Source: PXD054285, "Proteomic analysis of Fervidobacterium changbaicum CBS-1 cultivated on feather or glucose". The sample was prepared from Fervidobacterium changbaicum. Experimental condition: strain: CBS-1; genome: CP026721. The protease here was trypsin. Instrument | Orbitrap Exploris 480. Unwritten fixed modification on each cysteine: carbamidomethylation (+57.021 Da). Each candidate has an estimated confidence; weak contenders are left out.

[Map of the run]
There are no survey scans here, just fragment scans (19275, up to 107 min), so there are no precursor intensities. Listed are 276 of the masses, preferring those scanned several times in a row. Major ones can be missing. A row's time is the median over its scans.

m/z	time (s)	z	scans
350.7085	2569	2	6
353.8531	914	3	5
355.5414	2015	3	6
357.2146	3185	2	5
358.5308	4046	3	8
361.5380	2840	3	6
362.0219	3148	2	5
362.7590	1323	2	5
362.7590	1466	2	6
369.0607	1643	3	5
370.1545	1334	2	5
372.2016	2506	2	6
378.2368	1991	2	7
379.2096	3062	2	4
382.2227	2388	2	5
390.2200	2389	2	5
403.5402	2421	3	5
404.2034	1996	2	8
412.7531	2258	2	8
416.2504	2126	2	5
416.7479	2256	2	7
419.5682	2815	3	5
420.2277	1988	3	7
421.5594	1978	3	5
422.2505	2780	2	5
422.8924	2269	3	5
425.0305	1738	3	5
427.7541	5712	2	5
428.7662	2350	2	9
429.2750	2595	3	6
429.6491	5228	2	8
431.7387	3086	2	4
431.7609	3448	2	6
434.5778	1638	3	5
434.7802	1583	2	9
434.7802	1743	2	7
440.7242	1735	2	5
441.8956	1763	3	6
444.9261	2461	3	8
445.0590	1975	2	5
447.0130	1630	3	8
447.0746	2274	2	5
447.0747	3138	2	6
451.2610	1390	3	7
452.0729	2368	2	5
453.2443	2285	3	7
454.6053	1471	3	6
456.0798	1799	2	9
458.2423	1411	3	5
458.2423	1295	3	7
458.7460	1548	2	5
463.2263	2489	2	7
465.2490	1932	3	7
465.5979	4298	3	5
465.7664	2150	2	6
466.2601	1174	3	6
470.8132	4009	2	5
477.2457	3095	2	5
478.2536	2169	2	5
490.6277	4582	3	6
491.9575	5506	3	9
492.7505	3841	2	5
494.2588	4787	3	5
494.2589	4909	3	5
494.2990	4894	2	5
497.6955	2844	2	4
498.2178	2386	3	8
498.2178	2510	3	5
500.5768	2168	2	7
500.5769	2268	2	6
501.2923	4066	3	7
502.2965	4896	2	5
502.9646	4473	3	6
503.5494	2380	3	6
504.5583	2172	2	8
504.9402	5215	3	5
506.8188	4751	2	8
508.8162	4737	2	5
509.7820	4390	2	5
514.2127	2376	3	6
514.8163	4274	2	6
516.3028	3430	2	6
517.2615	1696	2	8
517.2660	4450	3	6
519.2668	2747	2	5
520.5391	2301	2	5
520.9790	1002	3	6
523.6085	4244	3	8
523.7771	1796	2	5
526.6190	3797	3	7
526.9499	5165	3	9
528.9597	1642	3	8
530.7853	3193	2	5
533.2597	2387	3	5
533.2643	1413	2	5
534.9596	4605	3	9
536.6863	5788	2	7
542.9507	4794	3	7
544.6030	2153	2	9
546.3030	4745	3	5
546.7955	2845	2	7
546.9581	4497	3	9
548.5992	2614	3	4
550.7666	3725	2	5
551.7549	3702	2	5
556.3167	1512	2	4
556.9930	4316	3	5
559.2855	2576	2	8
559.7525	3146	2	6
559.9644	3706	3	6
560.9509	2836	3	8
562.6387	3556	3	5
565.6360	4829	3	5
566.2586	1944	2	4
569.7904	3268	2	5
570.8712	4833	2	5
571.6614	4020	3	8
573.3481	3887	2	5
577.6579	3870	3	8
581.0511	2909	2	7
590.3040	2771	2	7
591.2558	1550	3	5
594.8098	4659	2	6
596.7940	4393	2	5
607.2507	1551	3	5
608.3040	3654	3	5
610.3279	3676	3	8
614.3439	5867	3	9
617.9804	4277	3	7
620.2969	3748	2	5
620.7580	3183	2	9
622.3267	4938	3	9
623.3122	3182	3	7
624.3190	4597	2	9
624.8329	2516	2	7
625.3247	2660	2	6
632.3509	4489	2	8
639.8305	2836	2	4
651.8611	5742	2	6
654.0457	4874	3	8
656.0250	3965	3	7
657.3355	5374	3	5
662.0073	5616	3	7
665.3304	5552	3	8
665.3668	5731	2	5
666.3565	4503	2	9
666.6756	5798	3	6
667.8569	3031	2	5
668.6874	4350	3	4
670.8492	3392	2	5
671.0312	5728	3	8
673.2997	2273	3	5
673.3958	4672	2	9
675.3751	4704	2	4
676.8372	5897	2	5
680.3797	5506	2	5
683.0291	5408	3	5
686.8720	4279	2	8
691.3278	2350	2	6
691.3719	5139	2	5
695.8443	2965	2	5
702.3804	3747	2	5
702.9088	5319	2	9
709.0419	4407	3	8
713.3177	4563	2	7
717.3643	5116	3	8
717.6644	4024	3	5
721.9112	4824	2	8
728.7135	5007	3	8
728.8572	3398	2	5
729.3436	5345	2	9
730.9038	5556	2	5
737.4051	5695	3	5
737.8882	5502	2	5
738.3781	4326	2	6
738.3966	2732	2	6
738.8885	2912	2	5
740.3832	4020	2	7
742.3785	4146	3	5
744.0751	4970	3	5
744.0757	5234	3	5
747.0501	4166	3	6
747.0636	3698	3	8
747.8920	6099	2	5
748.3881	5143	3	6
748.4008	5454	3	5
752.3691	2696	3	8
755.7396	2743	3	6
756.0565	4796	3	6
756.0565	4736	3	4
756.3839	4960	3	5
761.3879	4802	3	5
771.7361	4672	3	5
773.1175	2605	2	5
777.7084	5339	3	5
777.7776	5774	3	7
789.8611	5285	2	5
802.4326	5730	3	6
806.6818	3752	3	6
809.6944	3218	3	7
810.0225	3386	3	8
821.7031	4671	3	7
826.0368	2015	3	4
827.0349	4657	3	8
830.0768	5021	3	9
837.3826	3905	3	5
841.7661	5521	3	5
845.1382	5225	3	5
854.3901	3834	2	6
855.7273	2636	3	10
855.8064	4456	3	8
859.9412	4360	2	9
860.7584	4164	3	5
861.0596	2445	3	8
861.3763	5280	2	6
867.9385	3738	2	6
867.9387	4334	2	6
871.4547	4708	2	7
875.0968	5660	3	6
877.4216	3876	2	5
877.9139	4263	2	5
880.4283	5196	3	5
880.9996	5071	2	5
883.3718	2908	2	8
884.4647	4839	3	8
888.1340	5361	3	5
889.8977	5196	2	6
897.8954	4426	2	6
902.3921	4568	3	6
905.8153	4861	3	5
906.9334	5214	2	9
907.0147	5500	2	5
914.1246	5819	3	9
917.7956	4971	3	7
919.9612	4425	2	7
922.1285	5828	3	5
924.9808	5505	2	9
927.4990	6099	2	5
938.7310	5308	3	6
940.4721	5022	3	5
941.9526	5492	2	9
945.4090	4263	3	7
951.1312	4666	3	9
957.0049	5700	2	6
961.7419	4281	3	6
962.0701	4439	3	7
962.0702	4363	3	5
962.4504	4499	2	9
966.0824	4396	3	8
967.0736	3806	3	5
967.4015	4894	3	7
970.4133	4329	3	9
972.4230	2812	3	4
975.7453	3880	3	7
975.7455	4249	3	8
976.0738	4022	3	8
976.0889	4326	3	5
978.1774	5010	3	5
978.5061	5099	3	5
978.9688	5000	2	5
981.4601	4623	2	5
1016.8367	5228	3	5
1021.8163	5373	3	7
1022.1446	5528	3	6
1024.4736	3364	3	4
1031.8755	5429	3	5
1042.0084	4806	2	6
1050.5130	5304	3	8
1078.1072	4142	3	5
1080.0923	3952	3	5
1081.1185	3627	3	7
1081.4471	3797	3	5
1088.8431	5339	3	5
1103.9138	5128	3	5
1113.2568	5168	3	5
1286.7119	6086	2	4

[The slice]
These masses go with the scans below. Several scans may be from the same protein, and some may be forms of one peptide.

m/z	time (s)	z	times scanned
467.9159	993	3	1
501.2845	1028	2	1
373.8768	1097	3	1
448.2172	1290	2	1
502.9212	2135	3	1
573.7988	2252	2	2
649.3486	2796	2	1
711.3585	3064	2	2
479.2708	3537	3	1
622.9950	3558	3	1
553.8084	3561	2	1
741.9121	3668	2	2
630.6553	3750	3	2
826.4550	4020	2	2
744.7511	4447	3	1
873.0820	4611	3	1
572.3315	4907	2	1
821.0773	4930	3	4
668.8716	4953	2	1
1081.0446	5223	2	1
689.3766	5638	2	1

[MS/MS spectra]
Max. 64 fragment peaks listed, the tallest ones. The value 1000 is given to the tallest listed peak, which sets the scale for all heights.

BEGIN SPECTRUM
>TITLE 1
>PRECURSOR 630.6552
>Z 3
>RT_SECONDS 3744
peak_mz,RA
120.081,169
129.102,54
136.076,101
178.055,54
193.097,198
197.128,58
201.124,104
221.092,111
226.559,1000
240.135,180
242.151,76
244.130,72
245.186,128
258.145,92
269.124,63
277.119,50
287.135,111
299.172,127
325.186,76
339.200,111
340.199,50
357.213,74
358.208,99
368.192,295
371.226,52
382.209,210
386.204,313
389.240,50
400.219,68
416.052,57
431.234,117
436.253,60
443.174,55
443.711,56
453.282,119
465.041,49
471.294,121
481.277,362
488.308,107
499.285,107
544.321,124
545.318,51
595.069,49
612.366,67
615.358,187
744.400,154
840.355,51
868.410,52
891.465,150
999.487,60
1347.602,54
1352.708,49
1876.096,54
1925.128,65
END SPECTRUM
Plausible peptides:
* GYAAHEKEIFEALANAR (strong)
Peak labels: y4 at 431.234, y5 at 544.321, y6 at 615.358, y7 at 744.400, y8 at 891.465, b2 at 221.092, b8^2 at 443.711, b9 at 999.487, a2 at 193.097, internal LAN at 299.172, internal KEI at 371.226, Imm-F at 120.081, Imm-Y at 136.076

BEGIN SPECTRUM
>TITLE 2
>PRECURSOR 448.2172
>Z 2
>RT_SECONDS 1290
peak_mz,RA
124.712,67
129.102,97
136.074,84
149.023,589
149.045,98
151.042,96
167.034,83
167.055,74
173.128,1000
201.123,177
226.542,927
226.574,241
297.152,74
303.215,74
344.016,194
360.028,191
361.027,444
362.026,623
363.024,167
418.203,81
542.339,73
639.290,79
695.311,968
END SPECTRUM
Plausible peptides:
* SLGGYGEGR (strong)
Peak labels: y4 at 418.203, y7 at 695.311, b2 at 201.123, b4-H2O at 297.152, a2 at 173.128, Imm-Y at 136.074

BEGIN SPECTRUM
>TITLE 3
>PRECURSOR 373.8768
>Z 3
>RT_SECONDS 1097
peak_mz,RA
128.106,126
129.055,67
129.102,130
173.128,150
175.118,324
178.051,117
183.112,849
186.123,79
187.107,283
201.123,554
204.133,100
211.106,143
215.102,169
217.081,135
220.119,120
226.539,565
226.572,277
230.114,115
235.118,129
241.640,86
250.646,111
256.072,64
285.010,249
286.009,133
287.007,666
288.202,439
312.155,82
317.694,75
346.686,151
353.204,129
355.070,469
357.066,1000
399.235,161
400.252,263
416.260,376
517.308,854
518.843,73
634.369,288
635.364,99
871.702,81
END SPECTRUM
Plausible peptides:
* VTDVAPHPVGK (very strong)
Peak labels: y2 at 204.133, y4 at 400.252, y6 at 634.369, y7^2 at 353.204, b2 at 201.123, y1-H2O at 129.102, y2-H2O at 186.123, y2-NH3 at 187.107, b2-H2O at 183.112, a2 at 173.128

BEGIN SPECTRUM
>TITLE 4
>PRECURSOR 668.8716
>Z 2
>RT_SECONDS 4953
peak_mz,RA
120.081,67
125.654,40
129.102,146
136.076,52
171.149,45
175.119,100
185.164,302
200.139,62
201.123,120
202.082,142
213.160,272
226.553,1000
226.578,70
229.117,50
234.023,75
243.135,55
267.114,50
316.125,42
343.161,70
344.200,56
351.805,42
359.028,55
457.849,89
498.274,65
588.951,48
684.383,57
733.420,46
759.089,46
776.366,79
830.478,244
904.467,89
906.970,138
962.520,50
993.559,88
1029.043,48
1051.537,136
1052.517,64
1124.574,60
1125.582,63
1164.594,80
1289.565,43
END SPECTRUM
Plausible peptides:
* IVMYPAGLTMLK (strong)
Peak labels: y7 at 733.420, y8 at 830.478, y9 at 993.559, y10 at 1124.574, b2 at 213.160, b3 at 344.200, y1-H2O at 129.102, a2 at 185.164, Imm-Y at 136.076, y10+i at 1125.582

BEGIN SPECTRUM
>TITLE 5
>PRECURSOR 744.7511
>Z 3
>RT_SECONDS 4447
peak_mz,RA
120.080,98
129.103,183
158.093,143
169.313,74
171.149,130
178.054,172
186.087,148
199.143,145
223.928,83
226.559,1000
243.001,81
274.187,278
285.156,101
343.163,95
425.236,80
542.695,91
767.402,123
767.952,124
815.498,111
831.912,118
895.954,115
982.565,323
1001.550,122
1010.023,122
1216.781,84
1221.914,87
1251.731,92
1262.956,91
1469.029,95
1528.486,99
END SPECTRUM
Plausible peptides:
* NAVDLNAPSVIGVPASKLPDVR (strong)
Peak labels: y2 at 274.187, y9 at 982.565, y12 at 1251.731, y15^2 at 767.952, b2 at 186.087, b3 at 285.156, a2 at 158.093, internal DLN at 343.163

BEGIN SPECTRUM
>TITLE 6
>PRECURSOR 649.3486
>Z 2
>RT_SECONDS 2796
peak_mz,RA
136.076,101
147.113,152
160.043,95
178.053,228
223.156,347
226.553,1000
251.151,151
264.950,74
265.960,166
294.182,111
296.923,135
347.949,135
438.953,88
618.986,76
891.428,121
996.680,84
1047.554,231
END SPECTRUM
Plausible peptides:
* HIEVNSPNIFK (strong)
Peak labels: y1 at 147.113, y2 at 294.182, y9 at 1047.554, b2 at 251.151, b8 at 891.428, a2 at 223.156

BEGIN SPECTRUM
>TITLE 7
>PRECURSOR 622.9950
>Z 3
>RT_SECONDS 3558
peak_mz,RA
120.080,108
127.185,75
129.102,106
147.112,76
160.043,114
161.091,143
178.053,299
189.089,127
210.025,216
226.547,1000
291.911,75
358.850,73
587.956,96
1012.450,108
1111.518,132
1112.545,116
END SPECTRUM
Plausible peptides:
* TSVEILIVDENSKEYK (strong)
Peak labels: y1 at 147.112, y8 at 1012.450, y9 at 1111.518, b2 at 189.089, y1-H2O at 129.102, a2 at 161.091

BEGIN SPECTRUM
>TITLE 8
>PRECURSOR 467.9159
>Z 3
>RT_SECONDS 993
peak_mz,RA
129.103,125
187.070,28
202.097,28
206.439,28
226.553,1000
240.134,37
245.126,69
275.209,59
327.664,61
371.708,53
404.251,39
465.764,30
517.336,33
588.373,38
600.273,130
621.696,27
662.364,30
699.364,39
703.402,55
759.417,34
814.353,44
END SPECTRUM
Plausible peptides:
* ADREQVDALEKK (very strong)
Peak labels: y2 at 275.209, y3 at 404.251, y4 at 517.336, y5 at 588.373, y6 at 703.402, y8^2 at 465.764, b2 at 187.070, b5 at 600.273, b7 at 814.353, y1-H2O at 129.103

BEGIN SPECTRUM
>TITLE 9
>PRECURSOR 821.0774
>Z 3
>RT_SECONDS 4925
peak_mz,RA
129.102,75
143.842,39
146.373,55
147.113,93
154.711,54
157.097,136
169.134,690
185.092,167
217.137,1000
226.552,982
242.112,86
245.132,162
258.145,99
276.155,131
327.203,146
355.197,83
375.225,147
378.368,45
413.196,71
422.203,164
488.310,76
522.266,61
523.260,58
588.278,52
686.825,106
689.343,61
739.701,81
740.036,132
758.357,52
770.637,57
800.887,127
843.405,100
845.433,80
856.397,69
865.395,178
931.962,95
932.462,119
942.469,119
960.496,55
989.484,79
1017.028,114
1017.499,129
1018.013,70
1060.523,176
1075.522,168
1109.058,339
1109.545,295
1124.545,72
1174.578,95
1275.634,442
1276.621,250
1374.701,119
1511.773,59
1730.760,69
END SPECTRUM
Plausible peptides:
* IMPSGITYSHVTVDDVEEIVEK (very strong)
Peak labels: y1 at 147.113, y2 at 276.155, y3 at 375.225, y4 at 488.310, y8 at 960.496, y9 at 1075.522, y10 at 1174.578, y11 at 1275.634, y12 at 1374.701, y13 at 1511.773, y16^2 at 931.962, y19^2 at 1060.523, y20^2 at 1109.058, y20^3 at 739.701, b2 at 245.132, y1-H2O at 129.102, y2-H2O at 258.145, y8-H2O at 942.469, b8-H2O at 845.433, b9-H2O at 932.462, a2 at 217.137, internal PS-CO at 157.097, internal PS at 185.092, internal PSGI at 355.197, y20^3+i at 740.036

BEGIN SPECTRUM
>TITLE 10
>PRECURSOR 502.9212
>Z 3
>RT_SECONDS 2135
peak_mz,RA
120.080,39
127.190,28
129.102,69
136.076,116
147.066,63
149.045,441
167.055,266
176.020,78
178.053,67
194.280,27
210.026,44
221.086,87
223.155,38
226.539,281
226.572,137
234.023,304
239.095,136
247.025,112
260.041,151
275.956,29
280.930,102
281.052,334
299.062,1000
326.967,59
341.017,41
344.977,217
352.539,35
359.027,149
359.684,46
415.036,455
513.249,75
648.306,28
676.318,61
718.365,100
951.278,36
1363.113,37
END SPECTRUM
Plausible peptides:
* HIDFYIPEAHHK (strong)
Peak labels: y6 at 718.365, y6^2 at 359.684, b4 at 513.249, b5 at 676.318, y1-H2O at 129.102, a2 at 223.155, Imm-F at 120.080, Imm-Y at 136.076

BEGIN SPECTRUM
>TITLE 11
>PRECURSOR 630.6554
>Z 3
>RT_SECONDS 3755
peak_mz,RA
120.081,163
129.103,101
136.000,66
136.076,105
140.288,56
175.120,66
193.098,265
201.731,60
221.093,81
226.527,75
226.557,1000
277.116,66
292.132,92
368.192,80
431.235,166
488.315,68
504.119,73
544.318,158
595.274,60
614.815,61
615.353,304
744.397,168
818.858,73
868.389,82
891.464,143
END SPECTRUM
Same precursor as scan 1 and at about the same time. The peaks in common include that scan's b2, y4, y5, y6, y7 and y8.
Plausible peptides:
* GYAAHEKEIFEALANAR (very strong)
Peak labels: y1 at 175.120, y4 at 431.235, y5 at 544.318, y6 at 615.353, y7 at 744.397, y8 at 891.464, b2 at 221.093, b3 at 292.132, b8-H2O at 868.389, a2 at 193.098, internal FE at 277.116, Imm-F at 120.081, Imm-Y at 136.076

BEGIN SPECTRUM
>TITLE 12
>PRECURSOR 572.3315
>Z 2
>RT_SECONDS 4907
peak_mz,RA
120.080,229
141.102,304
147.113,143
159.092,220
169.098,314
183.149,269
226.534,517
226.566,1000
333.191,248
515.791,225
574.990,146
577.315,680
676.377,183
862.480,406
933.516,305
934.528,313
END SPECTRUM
Plausible peptides:
* LPASVVPFWK (very strong)
Peak labels: y1 at 147.113, y2 at 333.191, y4 at 577.315, y5 at 676.377, y7 at 862.480, y8 at 933.516, y9^2 at 515.791, a2 at 183.149, internal PA-CO at 141.102, internal PA at 169.098, Imm-F at 120.080, Imm-W at 159.092, y8+i at 934.528

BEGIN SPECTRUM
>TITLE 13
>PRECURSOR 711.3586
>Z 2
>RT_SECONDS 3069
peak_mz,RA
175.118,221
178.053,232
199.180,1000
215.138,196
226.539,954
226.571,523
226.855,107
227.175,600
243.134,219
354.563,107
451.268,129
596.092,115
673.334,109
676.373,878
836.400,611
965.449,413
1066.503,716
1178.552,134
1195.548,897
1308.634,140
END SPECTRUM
Plausible peptides:
* IINEYTMEPGVR (strong)
Peak labels: y1 at 175.118, y10 at 1195.548, y11 at 1308.634, b2 at 227.175, a2 at 199.180

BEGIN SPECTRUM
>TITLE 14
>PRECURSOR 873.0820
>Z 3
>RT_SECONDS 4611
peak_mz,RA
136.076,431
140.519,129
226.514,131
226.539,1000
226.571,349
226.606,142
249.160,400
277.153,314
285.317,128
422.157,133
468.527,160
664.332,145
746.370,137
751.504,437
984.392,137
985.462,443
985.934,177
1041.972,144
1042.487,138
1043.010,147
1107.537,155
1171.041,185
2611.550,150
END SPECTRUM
Plausible peptides:
* LYEELFSEDENVRTDLPYEQK (strong)
Peak labels: y5 at 664.332, y12^2 at 746.370, y16^2 at 985.462, y19^2 at 1171.041, b2 at 277.153, b18^2 at 1107.537, a2 at 249.160, internal YEE at 422.157, Imm-Y at 136.076

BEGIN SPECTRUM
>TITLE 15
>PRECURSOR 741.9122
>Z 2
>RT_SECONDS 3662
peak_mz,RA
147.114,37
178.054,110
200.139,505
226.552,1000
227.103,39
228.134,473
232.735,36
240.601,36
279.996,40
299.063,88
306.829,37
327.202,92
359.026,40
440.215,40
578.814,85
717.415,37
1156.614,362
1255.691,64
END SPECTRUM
Plausible peptides:
* NIVPENVQLTEVK (strong)
Peak labels: y1 at 147.114, y6 at 717.415, y10 at 1156.614, y10^2 at 578.814, y11 at 1255.691, b2 at 228.134, b3 at 327.202, a2 at 200.139, internal PE at 227.103, internal VPEN at 440.215

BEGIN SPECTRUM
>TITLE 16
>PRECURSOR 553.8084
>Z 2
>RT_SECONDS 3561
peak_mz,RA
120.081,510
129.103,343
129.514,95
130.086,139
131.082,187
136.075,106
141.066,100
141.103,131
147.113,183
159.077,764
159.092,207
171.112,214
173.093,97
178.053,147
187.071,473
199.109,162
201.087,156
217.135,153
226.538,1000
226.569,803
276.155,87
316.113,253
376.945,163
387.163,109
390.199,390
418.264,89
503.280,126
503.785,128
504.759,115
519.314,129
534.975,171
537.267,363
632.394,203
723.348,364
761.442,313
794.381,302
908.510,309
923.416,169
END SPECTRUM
Plausible peptides:
* TPFEITGTIK (very strong)
Peak labels: y1 at 147.113, y4 at 418.264, y5 at 519.314, y6 at 632.394, y7 at 761.442, y8 at 908.510, y9^2 at 503.280, b2 at 199.109, y1-H2O at 129.103, y1-NH3 at 130.086, a2 at 171.112, Imm-F at 120.081, y9^2+i at 503.785

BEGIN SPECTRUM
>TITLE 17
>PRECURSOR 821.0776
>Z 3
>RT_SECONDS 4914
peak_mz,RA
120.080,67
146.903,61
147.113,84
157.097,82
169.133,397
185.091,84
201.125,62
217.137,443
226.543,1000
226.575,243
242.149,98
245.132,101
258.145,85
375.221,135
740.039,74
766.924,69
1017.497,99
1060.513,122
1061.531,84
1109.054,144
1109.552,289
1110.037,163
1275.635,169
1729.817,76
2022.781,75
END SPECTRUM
The same precursor as scan 9 and at about the same time. The peaks in common include scan 9's b2, y1, y3, y11, y19^2 and y20^2.
Plausible peptides:
* IMPSGITYSHVTVDDVEEIVEK (weak)
Peak labels: y1 at 147.113, y3 at 375.221, y11 at 1275.635, y19^2 at 1060.513, y20^2 at 1109.054, b2 at 245.132, y2-H2O at 258.145, a2 at 217.137, y20^2+i at 1109.552

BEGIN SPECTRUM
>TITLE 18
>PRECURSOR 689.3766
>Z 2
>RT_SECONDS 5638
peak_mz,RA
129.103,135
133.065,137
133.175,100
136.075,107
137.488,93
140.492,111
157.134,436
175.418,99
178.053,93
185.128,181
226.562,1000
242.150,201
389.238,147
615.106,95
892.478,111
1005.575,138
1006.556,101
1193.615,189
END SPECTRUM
Plausible peptides:
* ALGMLENFILEK (strong)
Peak labels: y3 at 389.238, y7 at 892.478, y8 at 1005.575, y10 at 1193.615, b2 at 185.128, b3 at 242.150, y1-H2O at 129.103, a2 at 157.134

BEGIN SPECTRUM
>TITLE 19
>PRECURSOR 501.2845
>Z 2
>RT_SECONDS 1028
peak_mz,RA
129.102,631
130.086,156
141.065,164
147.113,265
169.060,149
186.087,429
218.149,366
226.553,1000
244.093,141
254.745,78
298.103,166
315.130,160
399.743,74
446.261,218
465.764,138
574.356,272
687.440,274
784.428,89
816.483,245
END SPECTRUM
Plausible peptides: unidentified

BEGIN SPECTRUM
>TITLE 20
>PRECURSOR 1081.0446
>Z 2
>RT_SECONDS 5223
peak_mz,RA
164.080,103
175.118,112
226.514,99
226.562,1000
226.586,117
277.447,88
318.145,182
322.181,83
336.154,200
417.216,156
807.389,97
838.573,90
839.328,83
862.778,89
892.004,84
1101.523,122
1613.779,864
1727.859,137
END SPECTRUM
Plausible peptides:
* YATVLPSTVQGLETSEYFR (strong)
Peak labels: y1 at 175.118, y2 at 322.181, y9 at 1101.523, y14 at 1613.779, y14^2 at 807.389, b3 at 336.154, b3-H2O at 318.145, b4-H2O at 417.216

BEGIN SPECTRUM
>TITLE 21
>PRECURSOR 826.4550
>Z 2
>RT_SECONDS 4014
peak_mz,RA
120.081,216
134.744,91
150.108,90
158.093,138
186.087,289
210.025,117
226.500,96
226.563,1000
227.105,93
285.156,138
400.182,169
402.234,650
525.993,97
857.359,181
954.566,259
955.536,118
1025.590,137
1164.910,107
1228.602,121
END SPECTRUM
Relative to scan 5, this peptide measures about 580.34 Da lighter. Shared peaks include scan 5's b2 and b3. Shifted by that mass: that scan's y9 to 402.234 (y4 here).
Plausible peptides:
* NAVDLNAPSVIGVPASK (strong)
Peak labels: y4 at 402.234, y10 at 954.566, y11 at 1025.590, b2 at 186.087, b3 at 285.156, b4 at 400.182, a2 at 158.093

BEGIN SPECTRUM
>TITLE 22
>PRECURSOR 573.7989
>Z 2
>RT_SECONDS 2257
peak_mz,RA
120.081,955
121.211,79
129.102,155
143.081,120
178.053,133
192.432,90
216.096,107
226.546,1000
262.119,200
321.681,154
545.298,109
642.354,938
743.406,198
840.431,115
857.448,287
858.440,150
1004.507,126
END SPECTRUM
Plausible peptides:
* AAFNTPEAVAR (very strong)
Peak labels: y5 at 545.298, y6 at 642.354, y6^2 at 321.681, y7 at 743.406, y8 at 857.448, y9 at 1004.507, b2 at 143.081, y8-NH3 at 840.431, internal NT at 216.096, internal FN at 262.119, Imm-F at 120.081

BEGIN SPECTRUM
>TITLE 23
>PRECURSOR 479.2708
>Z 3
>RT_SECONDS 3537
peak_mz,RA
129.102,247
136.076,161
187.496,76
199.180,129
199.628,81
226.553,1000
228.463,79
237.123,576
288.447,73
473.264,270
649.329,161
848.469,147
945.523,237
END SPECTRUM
Plausible peptides:
* TYLLPAKELMTR (strong)
Peak labels: y5 at 649.329, y7 at 848.469, y8 at 945.523, y8^2 at 473.264, a2 at 237.123, Imm-Y at 136.076

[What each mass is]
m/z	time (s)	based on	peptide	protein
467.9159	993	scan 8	ADREQVDALEKK	-
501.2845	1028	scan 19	no label	-
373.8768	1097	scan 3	VTDVAPHPVGK	Sugar ABC transporter substrate-binding protein (A0ABX5QQX7)
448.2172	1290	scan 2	SLGGYGEGR	Sugar ABC transporter substrate-binding protein (A0ABX5QQX7)
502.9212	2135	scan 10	HIDFYIPEAHHK	-
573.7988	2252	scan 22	AAFNTPEAVAR	Sugar ABC transporter substrate-binding protein (A0ABX5QQX7)
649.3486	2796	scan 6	HIEVNSPNIFK	Sugar ABC transporter substrate-binding protein (A0ABX5QQX7)
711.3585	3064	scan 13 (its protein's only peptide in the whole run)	IINEYTMEPGVR	lon (rests on one peptide)
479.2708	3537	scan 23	TYLLPAKELMTR	Copper amine oxidase N-terminal domain-containing protein (A0ABX5QQH7)
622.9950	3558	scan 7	TSVEILIVDENSKEYK	Copper amine oxidase N-terminal domain-containing protein (A0ABX5QQH7)
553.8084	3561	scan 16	TPFEITGTIK	Copper amine oxidase N-terminal domain-containing protein (A0ABX5QQH7)
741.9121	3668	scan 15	NIVPENVQLTEVK	Copper amine oxidase N-terminal domain-containing protein (A0ABX5QQH7)
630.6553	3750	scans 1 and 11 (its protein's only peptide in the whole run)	GYAAHEKEIFEALANAR	LemA family protein (A0ABX5QT29) (rests on one peptide)
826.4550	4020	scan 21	NAVDLNAPSVIGVPASK	Sugar ABC transporter substrate-binding protein (A0ABX5QQX7)
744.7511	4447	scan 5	NAVDLNAPSVIGVPASKLPDVR	Sugar ABC transporter substrate-binding protein (A0ABX5QQX7)
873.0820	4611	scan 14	LYEELFSEDENVRTDLPYEQK	-
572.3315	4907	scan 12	LPASVVPFWK	Copper amine oxidase N-terminal domain-containing protein (A0ABX5QQH7)
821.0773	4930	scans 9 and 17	IMPSGITYSHVTVDDVEEIVEK	-
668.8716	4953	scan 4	IVMYPAGLTMLK	Sugar ABC transporter substrate-binding protein (A0ABX5QQX7)
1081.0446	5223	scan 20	YATVLPSTVQGLETSEYFR	Sugar ABC transporter substrate-binding protein (A0ABX5QQX7)
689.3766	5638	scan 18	ALGMLENFILEK	Copper amine oxidase N-terminal domain-containing protein (A0ABX5QQH7)

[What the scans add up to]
- Scans 2, 3, 4, 5, 6, 20, 21 and 22: 8 peptides of Sugar ABC transporter substrate-binding protein (CBS1_02555, A0ABX5QQX7). These scans cover residues 203-213, 229-237, 245-278, 320-338 and 360-381 of its 415 residues.
- Scans 7, 12, 15, 16, 18 and 23: 6 peptides of Copper amine oxidase N-terminal domain-containing protein (CBS1_02210, A0ABX5QQH7). These scans cover residues 25-46, 111-123, 134-159 and 188-199 of its 220 residues.